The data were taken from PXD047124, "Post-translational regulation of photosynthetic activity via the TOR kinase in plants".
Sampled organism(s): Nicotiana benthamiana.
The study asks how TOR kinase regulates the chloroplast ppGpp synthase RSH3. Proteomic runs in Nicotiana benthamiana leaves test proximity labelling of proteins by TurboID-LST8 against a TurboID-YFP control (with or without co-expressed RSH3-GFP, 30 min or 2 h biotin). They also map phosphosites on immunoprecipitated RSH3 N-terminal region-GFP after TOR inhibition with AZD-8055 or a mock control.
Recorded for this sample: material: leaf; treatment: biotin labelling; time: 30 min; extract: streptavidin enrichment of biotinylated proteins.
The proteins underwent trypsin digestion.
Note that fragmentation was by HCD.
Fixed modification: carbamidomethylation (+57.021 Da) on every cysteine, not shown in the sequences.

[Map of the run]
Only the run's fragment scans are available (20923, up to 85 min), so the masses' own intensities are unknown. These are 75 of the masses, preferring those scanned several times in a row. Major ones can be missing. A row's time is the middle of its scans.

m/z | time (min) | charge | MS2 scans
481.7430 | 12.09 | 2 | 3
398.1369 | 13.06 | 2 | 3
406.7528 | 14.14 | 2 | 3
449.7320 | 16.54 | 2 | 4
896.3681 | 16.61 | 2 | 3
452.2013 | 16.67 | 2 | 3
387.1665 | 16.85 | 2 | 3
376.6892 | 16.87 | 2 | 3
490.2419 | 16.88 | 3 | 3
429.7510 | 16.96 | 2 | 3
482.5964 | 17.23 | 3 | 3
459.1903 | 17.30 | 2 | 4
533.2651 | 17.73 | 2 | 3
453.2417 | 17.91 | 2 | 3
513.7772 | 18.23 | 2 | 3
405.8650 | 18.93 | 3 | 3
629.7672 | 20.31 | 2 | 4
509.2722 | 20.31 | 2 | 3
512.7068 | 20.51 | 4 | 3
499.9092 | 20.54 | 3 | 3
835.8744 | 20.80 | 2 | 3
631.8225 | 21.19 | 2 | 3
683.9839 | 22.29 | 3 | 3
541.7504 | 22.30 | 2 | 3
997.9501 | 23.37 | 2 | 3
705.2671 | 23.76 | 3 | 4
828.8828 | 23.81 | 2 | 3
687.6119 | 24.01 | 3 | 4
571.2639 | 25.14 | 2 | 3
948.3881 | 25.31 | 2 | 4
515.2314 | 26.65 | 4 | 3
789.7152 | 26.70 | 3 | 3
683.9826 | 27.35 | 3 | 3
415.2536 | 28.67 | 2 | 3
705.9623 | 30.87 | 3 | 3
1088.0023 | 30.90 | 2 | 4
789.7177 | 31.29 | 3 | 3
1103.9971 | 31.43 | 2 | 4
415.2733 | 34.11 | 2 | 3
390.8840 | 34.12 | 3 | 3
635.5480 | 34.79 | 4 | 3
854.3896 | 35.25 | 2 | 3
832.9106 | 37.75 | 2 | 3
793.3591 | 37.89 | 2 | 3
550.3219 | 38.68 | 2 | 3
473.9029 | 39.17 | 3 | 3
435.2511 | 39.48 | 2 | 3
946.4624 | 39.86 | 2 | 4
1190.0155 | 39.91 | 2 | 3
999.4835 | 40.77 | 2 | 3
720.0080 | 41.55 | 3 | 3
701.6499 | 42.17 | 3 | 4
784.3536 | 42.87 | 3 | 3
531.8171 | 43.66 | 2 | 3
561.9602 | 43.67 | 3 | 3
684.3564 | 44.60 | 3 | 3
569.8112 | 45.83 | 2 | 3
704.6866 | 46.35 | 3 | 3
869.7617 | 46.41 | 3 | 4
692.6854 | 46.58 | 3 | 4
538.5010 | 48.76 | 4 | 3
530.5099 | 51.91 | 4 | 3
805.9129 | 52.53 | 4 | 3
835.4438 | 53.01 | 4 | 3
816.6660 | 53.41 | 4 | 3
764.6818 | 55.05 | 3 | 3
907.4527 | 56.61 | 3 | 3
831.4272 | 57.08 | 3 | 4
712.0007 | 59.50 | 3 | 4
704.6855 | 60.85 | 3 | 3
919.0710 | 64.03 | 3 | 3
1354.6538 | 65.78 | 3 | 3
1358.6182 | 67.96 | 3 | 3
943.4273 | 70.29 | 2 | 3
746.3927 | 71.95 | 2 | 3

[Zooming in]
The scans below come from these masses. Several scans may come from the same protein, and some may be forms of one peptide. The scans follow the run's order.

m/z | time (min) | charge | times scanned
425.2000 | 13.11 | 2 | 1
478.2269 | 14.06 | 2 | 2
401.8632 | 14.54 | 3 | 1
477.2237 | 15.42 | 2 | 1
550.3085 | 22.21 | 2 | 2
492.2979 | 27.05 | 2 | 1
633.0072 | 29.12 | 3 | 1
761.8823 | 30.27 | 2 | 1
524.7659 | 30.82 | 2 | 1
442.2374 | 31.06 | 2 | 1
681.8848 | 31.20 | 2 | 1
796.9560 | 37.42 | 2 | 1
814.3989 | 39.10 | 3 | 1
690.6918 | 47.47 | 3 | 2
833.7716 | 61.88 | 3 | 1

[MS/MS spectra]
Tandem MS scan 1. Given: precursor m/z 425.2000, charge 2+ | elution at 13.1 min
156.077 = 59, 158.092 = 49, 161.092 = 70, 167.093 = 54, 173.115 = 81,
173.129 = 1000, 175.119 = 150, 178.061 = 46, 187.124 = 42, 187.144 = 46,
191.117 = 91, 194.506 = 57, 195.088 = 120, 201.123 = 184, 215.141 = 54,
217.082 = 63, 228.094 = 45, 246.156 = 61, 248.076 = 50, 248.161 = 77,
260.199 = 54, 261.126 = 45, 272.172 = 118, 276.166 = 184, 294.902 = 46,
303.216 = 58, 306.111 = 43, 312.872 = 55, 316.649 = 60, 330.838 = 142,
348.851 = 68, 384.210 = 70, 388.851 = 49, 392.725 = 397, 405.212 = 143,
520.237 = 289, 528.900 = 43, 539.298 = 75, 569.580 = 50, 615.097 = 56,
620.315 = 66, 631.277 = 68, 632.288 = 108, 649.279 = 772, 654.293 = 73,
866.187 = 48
Rank 1: SLEDETR (fairly confident, 90%)
Source protein: a variant or close relative of V-type proton ATPase catalytic subunit A (LOC104219046, A0A1U7W155, Nicotiana sylvestris)
Labelled peaks: 158.092 = y1-NH3 | 173.129 = a2 | 175.119 = y1 | 201.123 = b2 | 276.166 = y2 | 405.212 = y3 | 520.237 = y4 | 649.279 = y5

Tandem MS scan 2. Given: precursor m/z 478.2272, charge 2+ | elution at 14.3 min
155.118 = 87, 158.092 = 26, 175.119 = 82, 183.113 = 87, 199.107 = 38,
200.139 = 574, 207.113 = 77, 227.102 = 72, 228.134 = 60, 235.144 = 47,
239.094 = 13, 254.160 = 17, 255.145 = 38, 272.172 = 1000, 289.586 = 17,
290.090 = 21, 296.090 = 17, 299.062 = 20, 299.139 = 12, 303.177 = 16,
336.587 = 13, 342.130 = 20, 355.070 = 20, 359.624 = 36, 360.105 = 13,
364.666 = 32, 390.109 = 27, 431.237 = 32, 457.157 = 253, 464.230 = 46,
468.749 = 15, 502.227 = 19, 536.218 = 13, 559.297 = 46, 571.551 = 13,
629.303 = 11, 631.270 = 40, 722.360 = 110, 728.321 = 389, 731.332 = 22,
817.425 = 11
Rank 1: NIPEDDPR (confident, 99%)
Source protein: H(+)-exporting diphosphatase (NbPPA1.1, A0A238MN04, Nicotiana benthamiana)
Labelled peaks: 158.092 = y1-NH3 | 175.119 = y1 | 199.107 = internal PE-CO | 200.139 = a2 | 227.102 = internal PE | 228.134 = b2 | 254.160 = y2-H2O | 255.145 = y2-NH3 | 272.172 = y2 | 342.130 = internal PED | 360.105 = internal EDD | 364.666 = y6++ | 457.157 = internal PEDD | 502.227 = y4 | 631.270 = y5 | 728.321 = y6

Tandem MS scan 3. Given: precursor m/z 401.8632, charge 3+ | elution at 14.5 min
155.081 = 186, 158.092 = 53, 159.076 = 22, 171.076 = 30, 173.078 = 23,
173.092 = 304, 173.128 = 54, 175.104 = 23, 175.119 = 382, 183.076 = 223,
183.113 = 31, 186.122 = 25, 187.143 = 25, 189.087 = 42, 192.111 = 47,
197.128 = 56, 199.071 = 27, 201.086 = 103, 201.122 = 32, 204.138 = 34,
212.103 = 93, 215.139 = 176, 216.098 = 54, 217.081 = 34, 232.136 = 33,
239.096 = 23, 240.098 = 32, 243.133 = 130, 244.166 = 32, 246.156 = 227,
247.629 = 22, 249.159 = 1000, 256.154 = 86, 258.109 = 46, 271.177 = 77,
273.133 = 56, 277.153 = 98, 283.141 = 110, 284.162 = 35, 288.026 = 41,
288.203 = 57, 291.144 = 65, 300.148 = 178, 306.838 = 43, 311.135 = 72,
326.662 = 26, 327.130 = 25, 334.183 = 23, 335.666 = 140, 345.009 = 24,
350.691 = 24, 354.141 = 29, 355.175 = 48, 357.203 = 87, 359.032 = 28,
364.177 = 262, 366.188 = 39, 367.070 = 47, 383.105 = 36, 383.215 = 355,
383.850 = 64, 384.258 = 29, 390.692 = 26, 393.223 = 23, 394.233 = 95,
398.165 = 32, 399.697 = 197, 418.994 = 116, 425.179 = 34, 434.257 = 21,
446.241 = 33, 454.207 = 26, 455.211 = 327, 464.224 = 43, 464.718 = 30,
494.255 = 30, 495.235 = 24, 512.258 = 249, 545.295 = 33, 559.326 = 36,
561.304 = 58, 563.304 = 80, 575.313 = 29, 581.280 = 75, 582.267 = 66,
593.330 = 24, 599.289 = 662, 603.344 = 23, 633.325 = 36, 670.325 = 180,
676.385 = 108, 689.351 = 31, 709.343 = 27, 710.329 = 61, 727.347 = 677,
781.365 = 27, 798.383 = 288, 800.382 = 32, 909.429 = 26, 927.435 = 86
Rank 1: YIEAGASEHAR (confident, 99%)
Source protein: a variant or close relative of H(+)-exporting diphosphatase (NbPPA1.1, A0A238MN04, Nicotiana benthamiana)
Labelled peaks: 158.092 = y1-NH3 | 159.076 = internal AS | 173.092 = internal EA-CO | 175.119 = y1 | 183.076 = internal EA-H2O | 189.087 = internal SE-CO | 192.111 = y3++ | 199.071 = internal SE-H2O | 201.086 = internal EA | 215.139 = internal IE-CO | 216.098 = internal GAS | 217.081 = internal SE | 240.098 = internal EAG-H2O | 243.133 = internal IE | 246.156 = y2 | 247.629 = y4-H2O++ | 249.159 = a2 | 258.109 = internal EAG | 277.153 = b2 | 291.144 = y5-H2O++ | 300.148 = y5++ | 326.662 = y6-H2O++ | 335.666 = y6++ | 354.141 = internal SEH | 355.175 = y7-H2O++ | 364.177 = y7++ | 366.188 = y3-NH3 | 383.215 = y3 | 390.692 = y8-H2O++ | 399.697 = y8++ | 425.179 = internal ASEH | 455.211 = y9-H2O++ | 495.235 = y4-NH3 | 512.258 = y4 | 581.280 = y5-H2O | 582.267 = y5-NH3 | 599.289 = y5 | 670.325 = y6 | 709.343 = y7-H2O | 727.347 = y7 | 781.365 = y8-NH3 | 798.383 = y8 | 927.435 = y9

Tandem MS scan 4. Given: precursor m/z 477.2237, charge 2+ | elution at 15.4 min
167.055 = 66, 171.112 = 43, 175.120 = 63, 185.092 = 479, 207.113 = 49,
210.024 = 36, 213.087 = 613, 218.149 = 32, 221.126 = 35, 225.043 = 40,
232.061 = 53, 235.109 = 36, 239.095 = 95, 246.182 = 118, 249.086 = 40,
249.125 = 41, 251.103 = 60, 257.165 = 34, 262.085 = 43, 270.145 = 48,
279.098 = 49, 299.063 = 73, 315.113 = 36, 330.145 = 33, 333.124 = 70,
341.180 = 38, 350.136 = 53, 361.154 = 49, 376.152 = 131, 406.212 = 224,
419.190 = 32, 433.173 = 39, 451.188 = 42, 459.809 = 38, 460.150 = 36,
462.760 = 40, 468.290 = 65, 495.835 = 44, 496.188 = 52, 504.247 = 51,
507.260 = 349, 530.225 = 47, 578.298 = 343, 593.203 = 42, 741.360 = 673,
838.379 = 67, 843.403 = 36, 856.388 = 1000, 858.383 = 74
Rank 1: PDYATCVK (confident, 99%)
Source protein: H(+)-exporting diphosphatase (NbPPA1.1, A0A238MN04, Nicotiana benthamiana)
Labelled peaks: 185.092 = a2 | 207.113 = internal YA-CO | 213.087 = b2 | 235.109 = internal YA | 246.182 = y2 | 251.103 = internal DY-CO | 262.085 = internal TC | 279.098 = internal DY | 315.113 = internal ATC-H2O | 333.124 = internal ATC | 350.136 = internal DYA | 361.154 = internal TCV | 376.152 = b3 | 406.212 = y3 | 496.188 = internal YATC | 507.260 = y4 | 530.225 = b5-H2O | 578.298 = y5 | 741.360 = y6 | 838.379 = y7-H2O | 856.388 = y7

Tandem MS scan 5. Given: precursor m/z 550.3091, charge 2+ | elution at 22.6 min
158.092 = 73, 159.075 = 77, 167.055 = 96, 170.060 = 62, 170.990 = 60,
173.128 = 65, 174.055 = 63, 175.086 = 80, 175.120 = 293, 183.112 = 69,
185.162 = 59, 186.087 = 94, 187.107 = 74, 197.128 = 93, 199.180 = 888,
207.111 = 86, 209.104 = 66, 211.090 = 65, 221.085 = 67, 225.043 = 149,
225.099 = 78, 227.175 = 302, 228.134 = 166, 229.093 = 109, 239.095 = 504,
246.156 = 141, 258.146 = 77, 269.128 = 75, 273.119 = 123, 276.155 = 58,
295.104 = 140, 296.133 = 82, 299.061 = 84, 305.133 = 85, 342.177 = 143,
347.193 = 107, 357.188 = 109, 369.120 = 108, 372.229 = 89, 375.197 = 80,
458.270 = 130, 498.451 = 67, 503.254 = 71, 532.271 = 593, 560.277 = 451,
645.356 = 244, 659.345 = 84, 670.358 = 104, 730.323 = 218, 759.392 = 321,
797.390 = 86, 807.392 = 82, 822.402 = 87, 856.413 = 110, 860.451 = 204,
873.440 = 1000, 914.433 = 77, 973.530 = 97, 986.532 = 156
Rank 1: LLNNLGQAEK (confident, 99%)
Source protein: non-specific serine/threonine protein kinase (LOC104240311, A0A1U7XUW8, Nicotiana sylvestris)
Labelled peaks: 158.092 = internal GQ-CO | 186.087 = internal GQ | 199.180 = a2 | 227.175 = b2 | 228.134 = internal LN | 229.093 = internal NN | 258.146 = y2-H2O | 276.155 = y2 | 342.177 = internal LNN | 347.193 = y3 | 532.271 = y5 | 645.356 = y6 | 759.392 = y7 | 856.413 = y8-NH3 | 873.440 = y8 | 986.532 = y9

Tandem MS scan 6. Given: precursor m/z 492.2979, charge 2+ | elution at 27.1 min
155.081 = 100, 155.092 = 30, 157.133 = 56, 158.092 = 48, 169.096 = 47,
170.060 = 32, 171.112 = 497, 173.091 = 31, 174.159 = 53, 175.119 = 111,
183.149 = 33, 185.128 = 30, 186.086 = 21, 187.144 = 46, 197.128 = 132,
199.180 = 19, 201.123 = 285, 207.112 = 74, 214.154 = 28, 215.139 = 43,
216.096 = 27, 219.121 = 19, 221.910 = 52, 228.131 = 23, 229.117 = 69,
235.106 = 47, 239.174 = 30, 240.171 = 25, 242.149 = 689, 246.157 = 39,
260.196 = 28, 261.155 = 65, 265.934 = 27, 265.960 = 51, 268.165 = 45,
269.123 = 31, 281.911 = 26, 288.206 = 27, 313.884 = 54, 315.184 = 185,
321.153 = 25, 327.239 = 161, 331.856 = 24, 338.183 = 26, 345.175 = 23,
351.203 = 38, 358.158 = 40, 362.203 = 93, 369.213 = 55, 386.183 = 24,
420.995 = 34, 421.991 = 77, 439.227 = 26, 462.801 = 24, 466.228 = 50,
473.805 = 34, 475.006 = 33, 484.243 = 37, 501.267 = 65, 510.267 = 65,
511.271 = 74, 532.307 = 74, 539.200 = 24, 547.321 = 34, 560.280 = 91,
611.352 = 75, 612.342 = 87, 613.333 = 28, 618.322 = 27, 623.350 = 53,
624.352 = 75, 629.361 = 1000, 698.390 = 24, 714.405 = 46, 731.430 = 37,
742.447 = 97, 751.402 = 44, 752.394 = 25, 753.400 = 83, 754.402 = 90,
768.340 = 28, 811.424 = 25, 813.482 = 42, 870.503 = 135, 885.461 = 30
Rank 1: LGALPGLTNK (confident, 99%)
Source protein: Small ribosomal subunit protein uS4c (rps4, Q3C1H5, Nicotiana sylvestris)
Labelled peaks: 155.081 = internal PG | 157.133 = internal AL-CO | 171.112 = b2 | 185.128 = internal AL | 187.144 = internal LT-CO | 197.128 = internal LT-H2O | 214.154 = a3 | 215.139 = internal LT | 216.096 = internal TN | 242.149 = b3 | 261.155 = y2 | 268.165 = internal LPG | 315.184 = y6++ | 345.175 = y3-NH3 | 362.203 = y3 | 369.213 = internal PGLT | 532.307 = y5 | 611.352 = y6-H2O | 629.361 = y6 | 742.447 = y7 | 813.482 = y8 | 870.503 = y9

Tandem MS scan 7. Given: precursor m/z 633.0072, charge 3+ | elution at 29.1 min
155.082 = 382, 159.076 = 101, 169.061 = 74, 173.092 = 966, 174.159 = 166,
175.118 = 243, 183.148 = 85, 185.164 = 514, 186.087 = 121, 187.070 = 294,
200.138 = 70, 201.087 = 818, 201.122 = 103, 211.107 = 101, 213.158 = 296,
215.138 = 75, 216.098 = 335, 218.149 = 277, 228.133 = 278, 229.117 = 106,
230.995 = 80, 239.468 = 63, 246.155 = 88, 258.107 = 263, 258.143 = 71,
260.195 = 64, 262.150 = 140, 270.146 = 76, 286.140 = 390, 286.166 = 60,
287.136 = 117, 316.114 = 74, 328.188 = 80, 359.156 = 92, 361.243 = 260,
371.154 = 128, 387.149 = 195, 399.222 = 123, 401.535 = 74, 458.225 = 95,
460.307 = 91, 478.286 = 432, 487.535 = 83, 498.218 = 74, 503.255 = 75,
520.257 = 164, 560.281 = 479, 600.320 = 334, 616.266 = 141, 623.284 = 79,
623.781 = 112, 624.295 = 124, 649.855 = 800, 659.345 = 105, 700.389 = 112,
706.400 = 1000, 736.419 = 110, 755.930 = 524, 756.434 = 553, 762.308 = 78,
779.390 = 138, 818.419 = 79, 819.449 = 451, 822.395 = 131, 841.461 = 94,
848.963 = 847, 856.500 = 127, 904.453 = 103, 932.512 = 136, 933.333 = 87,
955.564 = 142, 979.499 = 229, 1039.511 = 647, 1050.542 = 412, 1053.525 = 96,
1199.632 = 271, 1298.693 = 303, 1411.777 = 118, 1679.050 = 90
Rank 1: AEGEVIVEDVRPSIGQAK (confident, 99%)
Source protein: Coatomer subunit delta (LOC104231067, A0A1U7WQT8, Nicotiana sylvestris)
Labelled peaks: 159.076 = internal EG-CO | 169.061 = internal EG-H2O | 173.092 = a2 | 185.164 = internal VI-CO | 186.087 = internal GQ | 187.070 = internal EG | 200.138 = y2-H2O | 201.087 = b2 | 201.122 = y2-NH3 | 211.107 = internal EV-H2O | 213.158 = internal VI | 218.149 = y2 | 229.117 = internal EV | 258.107 = b3 | 258.143 = internal SIG | 286.140 = internal GEV | 316.114 = internal EGE | 359.156 = a4 | 387.149 = b4 | 399.222 = internal GEVI | 478.286 = y9++ | 600.320 = y11++ | 649.855 = y12++ | 700.389 = y7 | 706.400 = y13++ | 755.930 = y14++ | 756.434 = y14++ isotope | 848.963 = y16++ | 856.500 = y8 | 955.564 = y9 | 1199.632 = y11 | 1298.693 = y12 | 1411.777 = y13

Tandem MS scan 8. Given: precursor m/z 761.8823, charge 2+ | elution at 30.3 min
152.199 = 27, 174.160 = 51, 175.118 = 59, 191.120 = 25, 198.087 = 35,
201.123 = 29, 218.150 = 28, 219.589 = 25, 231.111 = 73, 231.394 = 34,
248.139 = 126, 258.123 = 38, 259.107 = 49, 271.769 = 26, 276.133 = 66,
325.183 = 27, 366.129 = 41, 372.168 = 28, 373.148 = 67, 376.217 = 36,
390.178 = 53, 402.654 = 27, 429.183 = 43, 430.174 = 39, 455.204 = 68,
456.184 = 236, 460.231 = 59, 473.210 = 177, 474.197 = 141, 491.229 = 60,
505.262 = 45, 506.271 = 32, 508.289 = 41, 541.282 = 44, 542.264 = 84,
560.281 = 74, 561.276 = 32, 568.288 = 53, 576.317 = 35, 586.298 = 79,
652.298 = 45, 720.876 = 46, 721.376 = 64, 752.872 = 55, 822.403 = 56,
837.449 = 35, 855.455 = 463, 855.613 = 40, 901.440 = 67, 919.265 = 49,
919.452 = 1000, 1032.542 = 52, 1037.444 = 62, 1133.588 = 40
Rank 1: QFNTIPGLM[+15.9949]EGTAK (confident, 99%)
Source protein: H(+)-exporting diphosphatase (NbPPA1.1, A0A238MN04, Nicotiana benthamiana)
Labelled peaks: 201.123 = y2-NH3 | 218.150 = y2 | 248.139 = a2 | 258.123 = b2-H2O | 259.107 = b2-NH3 | 276.133 = b2 | 372.168 = b3-H2O | 373.148 = b3-NH3 | 376.217 = y4 | 390.178 = b3 | 460.231 = y9++ | 473.210 = b4-H2O | 474.197 = b4-NH3 | 491.229 = b4 | 505.262 = y5 | 586.298 = b5-H2O | 652.298 = y6 | 752.872 = precursor-H2O++ | 822.403 = y8 | 855.455 = y9-CH4SO | 901.440 = y9-H2O | 919.452 = y9 | 1032.542 = y10 | 1133.588 = y11

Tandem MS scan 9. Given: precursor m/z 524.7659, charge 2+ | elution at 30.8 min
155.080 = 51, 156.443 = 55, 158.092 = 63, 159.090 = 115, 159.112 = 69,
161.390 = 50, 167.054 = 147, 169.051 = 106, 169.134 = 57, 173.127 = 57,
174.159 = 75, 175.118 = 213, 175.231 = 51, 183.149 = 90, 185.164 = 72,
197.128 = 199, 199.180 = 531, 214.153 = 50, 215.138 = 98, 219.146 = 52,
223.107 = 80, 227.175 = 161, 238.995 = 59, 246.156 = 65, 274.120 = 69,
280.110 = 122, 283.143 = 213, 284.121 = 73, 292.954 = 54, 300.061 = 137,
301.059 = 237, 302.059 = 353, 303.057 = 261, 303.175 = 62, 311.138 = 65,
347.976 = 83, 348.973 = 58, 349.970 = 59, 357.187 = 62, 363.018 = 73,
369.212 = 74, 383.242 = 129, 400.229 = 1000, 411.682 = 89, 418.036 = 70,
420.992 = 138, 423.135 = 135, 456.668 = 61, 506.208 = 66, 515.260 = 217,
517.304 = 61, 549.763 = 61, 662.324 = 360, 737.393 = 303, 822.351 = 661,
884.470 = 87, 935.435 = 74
Rank 1: LLCFDPAGR (confident, 99%)
Source protein: cyclin-dependent kinase (LOC104248916, A0A1U7YKC6, Nicotiana sylvestris)
Labelled peaks: 158.092 = y1-NH3 | 175.118 = y1 | 199.180 = a2 | 227.175 = b2 | 274.120 = internal LC | 284.121 = internal DPA | 303.175 = y3 | 400.229 = y4 | 411.682 = y7++ | 515.260 = y5 | 662.324 = y6 | 822.351 = y7 | 935.435 = y8

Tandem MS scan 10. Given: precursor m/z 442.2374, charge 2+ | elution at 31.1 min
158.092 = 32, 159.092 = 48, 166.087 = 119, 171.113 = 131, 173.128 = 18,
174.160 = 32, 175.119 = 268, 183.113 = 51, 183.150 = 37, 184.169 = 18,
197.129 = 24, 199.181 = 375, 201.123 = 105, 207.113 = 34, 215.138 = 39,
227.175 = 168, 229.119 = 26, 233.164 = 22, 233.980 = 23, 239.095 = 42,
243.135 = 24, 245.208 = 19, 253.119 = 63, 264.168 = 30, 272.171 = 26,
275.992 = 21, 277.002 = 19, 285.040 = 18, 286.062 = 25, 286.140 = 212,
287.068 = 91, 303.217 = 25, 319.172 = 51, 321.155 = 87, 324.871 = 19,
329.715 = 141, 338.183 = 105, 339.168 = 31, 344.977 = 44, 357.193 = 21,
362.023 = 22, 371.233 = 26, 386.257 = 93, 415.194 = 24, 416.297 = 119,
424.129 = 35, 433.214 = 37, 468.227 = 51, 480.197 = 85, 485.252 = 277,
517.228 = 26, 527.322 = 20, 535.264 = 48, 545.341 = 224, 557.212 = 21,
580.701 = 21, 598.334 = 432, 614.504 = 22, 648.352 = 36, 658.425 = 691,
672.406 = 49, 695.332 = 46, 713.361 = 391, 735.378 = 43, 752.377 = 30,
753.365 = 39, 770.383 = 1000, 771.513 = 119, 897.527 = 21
Rank 1: LGDLFYR (confident, 99%)
Source protein: V-type proton ATPase catalytic subunit A (LOC104219046, A0A1U7W155, Nicotiana sylvestris)
Labelled peaks: 158.092 = y1-NH3 | 171.113 = b2 | 175.119 = y1 | 201.123 = internal DL-CO | 229.119 = internal DL | 286.140 = b3 | 321.155 = y2-NH3 | 338.183 = y2 | 468.227 = y3-NH3 | 485.252 = y3 | 598.334 = y4 | 713.361 = y5 | 752.377 = y6-H2O | 770.383 = y6

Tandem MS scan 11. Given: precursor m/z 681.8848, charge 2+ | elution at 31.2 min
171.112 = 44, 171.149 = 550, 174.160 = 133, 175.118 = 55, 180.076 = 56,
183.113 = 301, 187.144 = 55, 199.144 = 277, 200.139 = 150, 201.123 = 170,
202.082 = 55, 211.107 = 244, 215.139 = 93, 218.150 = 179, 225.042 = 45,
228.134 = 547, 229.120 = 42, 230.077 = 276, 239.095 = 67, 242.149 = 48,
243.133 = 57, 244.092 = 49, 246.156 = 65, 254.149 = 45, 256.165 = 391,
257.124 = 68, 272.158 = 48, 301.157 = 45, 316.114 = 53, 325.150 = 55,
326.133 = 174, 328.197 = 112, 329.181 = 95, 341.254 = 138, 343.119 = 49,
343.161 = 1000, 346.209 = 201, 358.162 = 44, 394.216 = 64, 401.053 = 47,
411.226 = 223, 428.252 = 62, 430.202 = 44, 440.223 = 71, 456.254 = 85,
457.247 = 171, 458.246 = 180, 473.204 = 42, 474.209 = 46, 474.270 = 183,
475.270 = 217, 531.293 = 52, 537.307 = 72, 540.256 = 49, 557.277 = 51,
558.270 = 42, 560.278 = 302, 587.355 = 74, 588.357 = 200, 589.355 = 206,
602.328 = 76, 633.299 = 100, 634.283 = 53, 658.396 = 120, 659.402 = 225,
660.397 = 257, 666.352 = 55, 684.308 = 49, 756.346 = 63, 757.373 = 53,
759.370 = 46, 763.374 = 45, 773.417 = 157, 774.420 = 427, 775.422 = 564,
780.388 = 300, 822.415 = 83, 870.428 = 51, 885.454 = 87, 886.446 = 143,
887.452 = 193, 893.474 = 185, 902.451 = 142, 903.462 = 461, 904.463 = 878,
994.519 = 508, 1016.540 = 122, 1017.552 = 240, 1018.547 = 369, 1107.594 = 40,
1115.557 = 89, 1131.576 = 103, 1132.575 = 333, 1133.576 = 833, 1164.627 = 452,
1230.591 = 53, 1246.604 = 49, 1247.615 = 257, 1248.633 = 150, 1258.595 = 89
Rank 1: VVGITINEYQVK (confident, 99%)
Source protein: Methyltransferase (LOC104247475, A0A1U7YSK0, Nicotiana sylvestris)
Labelled peaks: 171.149 = a2 | 199.144 = b2 | 256.165 = b3 | 537.307 = y4 | 666.352 = y5 | 780.388 = y6 | 893.474 = y7 | 994.519 = y8 | 1107.594 = y9 | 1164.627 = y10

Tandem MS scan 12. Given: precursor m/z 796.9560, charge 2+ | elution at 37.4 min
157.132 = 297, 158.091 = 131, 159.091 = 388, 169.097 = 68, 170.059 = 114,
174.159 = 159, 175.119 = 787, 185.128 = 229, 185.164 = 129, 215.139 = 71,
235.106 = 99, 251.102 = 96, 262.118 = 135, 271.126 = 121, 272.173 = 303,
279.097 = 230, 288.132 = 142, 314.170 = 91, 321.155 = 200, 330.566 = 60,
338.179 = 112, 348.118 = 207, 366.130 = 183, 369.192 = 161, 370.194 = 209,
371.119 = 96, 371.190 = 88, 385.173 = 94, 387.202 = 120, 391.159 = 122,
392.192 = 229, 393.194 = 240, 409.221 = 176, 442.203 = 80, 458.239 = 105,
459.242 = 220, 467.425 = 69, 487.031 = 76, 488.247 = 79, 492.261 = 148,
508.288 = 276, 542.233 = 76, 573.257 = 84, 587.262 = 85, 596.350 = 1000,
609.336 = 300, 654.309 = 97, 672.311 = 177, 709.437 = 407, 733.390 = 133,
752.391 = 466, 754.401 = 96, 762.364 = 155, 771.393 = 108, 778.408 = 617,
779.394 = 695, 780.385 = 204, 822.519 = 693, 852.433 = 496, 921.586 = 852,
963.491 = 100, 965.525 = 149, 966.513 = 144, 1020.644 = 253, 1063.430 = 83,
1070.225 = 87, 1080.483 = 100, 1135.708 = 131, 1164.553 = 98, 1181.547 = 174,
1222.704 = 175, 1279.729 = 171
Rank 1: ALEGSDVVIIPAGVPR (confident, 99%)
Source protein: Malate dehydrogenase (LOC104249082, A0A1U7YI28, Nicotiana sylvestris)
Labelled peaks: 157.132 = a2 | 158.091 = y1-NH3 | 175.119 = y1 | 185.128 = b2 | 272.173 = y2 | 314.170 = b3 | 371.190 = b4 | 573.257 = b6 | 596.350 = y6 | 654.309 = b7-H2O | 672.311 = b7 | 709.437 = y7 | 771.393 = b8 | 822.519 = y8 | 921.586 = y9 | 1020.644 = y10 | 1222.704 = y12 | 1279.729 = y13

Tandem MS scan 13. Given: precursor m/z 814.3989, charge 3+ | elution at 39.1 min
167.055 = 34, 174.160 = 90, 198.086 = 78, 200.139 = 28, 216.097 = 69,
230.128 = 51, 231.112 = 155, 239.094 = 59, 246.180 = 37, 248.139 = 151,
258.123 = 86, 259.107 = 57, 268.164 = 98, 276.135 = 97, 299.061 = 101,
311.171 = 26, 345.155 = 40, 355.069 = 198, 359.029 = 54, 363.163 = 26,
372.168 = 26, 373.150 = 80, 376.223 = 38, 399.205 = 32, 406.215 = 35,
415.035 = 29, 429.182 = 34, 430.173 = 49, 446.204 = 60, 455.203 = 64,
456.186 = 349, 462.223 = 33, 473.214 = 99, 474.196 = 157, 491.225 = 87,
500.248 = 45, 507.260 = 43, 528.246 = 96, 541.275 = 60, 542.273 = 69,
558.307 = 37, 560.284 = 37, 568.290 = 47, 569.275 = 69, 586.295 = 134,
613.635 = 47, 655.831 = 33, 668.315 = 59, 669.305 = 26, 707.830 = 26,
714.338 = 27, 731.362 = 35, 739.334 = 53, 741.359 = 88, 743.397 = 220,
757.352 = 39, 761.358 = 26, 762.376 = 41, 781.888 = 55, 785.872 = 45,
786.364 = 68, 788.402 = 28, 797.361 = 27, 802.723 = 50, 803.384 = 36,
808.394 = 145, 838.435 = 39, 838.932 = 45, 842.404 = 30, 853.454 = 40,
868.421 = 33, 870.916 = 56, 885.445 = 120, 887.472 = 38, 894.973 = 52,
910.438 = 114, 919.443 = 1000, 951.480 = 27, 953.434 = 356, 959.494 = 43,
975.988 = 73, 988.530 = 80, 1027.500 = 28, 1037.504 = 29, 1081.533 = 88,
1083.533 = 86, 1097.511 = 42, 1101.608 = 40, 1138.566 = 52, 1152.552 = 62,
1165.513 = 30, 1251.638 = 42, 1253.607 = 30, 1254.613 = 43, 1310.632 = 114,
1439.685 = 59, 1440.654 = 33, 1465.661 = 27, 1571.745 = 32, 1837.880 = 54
Relative to scan 4, the neutral mass is about 1487.74 Da heavier. The peaks in common include that scan's y2, y3, y4 and y6.
Rank 1: QFNTIPGLMEGTAKPDYATCVK (confident, 99%)
Source protein: H(+)-exporting diphosphatase (NbPPA1.1, A0A238MN04, Nicotiana benthamiana)
Labelled peaks: 198.086 = internal NT-H2O | 200.139 = internal AK | 216.097 = internal NT | 246.180 = y2 | 248.139 = a2 | 258.123 = b2-H2O | 259.107 = b2-NH3 | 268.164 = internal IPG | 276.135 = b2 | 345.155 = internal FNT-H2O | 363.163 = internal FNT | 372.168 = b3-H2O | 373.150 = b3-NH3 | 399.205 = internal PGLM | 406.215 = y3 | 473.214 = b4-H2O | 474.196 = b4-NH3 | 491.225 = b4 | 507.260 = y4 | 528.246 = internal PGLME | 541.275 = y9++ | 560.284 = y5-H2O | 586.295 = b5-H2O | 655.831 = y12++ | 741.359 = y6 | 785.872 = y14++ | 808.394 = precursor-H2O+++ | 842.404 = y15++ | 853.454 = b8-H2O | 870.916 = y16++ | 910.438 = y17-H2O++ | 919.443 = y17++ | 953.434 = y8 | 975.988 = y18++ | 1081.533 = y9 | 1083.533 = y20++ | 1152.552 = y10 | 1253.607 = y11 | 1254.613 = y11 isotope | 1310.632 = y12 | 1439.685 = y13 | 1837.880 = y17

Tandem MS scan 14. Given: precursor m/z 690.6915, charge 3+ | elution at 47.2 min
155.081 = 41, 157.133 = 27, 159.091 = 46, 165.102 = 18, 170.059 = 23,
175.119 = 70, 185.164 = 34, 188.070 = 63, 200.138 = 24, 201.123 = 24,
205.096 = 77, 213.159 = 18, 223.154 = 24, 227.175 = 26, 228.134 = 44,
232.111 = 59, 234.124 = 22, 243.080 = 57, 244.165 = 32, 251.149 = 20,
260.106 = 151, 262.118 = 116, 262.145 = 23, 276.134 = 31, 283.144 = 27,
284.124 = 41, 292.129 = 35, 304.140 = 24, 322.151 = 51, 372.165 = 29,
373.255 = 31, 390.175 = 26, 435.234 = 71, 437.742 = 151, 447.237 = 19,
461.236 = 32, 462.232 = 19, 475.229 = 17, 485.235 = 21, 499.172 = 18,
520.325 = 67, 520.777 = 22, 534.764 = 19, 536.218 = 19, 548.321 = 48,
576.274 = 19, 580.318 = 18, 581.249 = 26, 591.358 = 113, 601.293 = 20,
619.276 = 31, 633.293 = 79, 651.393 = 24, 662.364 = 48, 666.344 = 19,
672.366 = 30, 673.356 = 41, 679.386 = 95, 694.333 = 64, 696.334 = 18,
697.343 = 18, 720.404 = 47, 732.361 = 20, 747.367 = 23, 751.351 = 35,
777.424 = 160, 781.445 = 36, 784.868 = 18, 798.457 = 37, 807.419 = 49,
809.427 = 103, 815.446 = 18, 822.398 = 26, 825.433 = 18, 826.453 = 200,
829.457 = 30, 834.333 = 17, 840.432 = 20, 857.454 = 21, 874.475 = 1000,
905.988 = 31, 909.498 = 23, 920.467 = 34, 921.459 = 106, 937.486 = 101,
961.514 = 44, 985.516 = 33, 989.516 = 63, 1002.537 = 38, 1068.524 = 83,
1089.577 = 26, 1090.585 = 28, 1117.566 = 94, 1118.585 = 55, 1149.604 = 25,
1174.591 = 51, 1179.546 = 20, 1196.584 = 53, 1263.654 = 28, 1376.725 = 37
Rank 1: VCPSHILNFQPGEAFVVR (confident, 99%)
Source protein: a variant or close relative of Carbonic anhydrase, chloroplastic (P27141, Nicotiana tabacum)
Labelled peaks: 155.081 = internal PG | 175.119 = y1 | 200.138 = internal LN-CO | 223.154 = internal HI-CO | 227.175 = internal IL | 228.134 = internal LN | 232.111 = a2 | 234.124 = internal NF-CO | 251.149 = internal HI | 260.106 = b2 | 262.118 = internal NF | 276.134 = internal FQ | 284.124 = internal PGE | 304.140 = internal PSH-H2O | 322.151 = internal PSH | 373.255 = y3 | 390.175 = internal NFQ | 435.234 = internal PSHI | 437.742 = y8++ | 461.236 = b8++ | 520.325 = y4 | 534.764 = b9++ | 548.321 = internal PSHIL | 581.249 = b5 | 591.358 = y5 | 601.293 = internal PGEAFV | 662.364 = internal PSHILN | 694.333 = b6 | 720.404 = y6 | 777.424 = y7 | 807.419 = b7 | 857.454 = y15++ | 874.475 = y8 | 905.988 = y16++ | 921.459 = b8 | 985.516 = y9-NH3 | 1002.537 = y9 | 1068.524 = b9 | 1149.604 = y10 | 1179.546 = b10-NH3 | 1196.584 = b10 | 1263.654 = y11 | 1376.725 = y12

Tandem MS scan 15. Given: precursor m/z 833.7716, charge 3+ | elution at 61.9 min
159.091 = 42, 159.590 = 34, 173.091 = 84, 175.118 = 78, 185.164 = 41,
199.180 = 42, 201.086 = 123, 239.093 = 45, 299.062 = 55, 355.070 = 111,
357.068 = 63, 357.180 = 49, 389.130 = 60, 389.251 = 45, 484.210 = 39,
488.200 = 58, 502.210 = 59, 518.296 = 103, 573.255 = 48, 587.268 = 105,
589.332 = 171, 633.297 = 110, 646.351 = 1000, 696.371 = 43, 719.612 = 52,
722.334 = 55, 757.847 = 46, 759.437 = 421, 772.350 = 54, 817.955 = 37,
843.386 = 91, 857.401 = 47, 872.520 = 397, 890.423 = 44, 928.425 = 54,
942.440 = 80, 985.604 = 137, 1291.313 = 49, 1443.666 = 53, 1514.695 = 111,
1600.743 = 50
Rank 1: AEATDVANAVLDGTDAILLGAETLR (confident, 99%)
Source protein: Pyruvate kinase (LOC104216056, A0A1U7VR12, Nicotiana sylvestris)
Labelled peaks: 173.091 = a2 | 175.118 = y1 | 201.086 = b2 | 389.130 = internal DGTD | 389.251 = y3 | 488.200 = b5 | 518.296 = y4 | 587.268 = b6 | 589.332 = y5 | 646.351 = y6 | 759.437 = y7 | 772.350 = b8 | 843.386 = b9 | 872.520 = y8 | 985.604 = y9 | 1443.666 = b15 | 1514.695 = b16

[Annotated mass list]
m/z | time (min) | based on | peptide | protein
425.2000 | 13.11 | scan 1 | SLEDETR | a variant or close relative of V-type proton ATPase catalytic subunit A (A0A1U7W155)
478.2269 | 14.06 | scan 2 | NIPEDDPR | NbPPA1.1
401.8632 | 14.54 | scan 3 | YIEAGASEHAR | a variant or close relative of NbPPA1.1
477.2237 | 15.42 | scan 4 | PDYATCVK | NbPPA1.1
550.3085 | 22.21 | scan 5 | LLNNLGQAEK | non-specific serine/threonine protein kinase (A0A1U7XUW8)
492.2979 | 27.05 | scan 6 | LGALPGLTNK | rps4
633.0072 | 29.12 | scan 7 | AEGEVIVEDVRPSIGQAK | Coatomer subunit delta (A0A1U7WQT8)
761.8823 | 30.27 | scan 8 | QFNTIPGLM[+15.9949]EGTAK | NbPPA1.1
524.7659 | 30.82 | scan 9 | LLCFDPAGR | cyclin-dependent kinase (A0A1U7YKC6)
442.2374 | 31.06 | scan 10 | LGDLFYR | V-type proton ATPase catalytic subunit A (A0A1U7W155)
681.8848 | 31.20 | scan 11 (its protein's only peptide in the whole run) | VVGITINEYQVK | Methyltransferase (A0A1U7YSK0) (rests on one peptide)
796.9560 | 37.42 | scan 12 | ALEGSDVVIIPAGVPR | Malate dehydrogenase (A0A1U7YI28)
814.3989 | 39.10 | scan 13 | QFNTIPGLMEGTAKPDYATCVK | NbPPA1.1
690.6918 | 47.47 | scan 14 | VCPSHILNFQPGEAFVVR | a variant or close relative of Carbonic anhydrase, chloroplastic (P27141)
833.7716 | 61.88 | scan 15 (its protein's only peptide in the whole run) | AEATDVANAVLDGTDAILLGAETLR | Pyruvate kinase (A0A1U7VR12) (rests on one peptide)

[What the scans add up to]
- Scans 1 and 10: 2 peptides of V-type proton ATPase catalytic subunit A (LOC104219046, A0A1U7W155, Nicotiana sylvestris) or of its close relatives.
- Scans 2, 3, 4, 8 and 13: 5 peptides of H(+)-exporting diphosphatase (NbPPA1.1, A0A238MN04, Nicotiana benthamiana) or of its close relatives.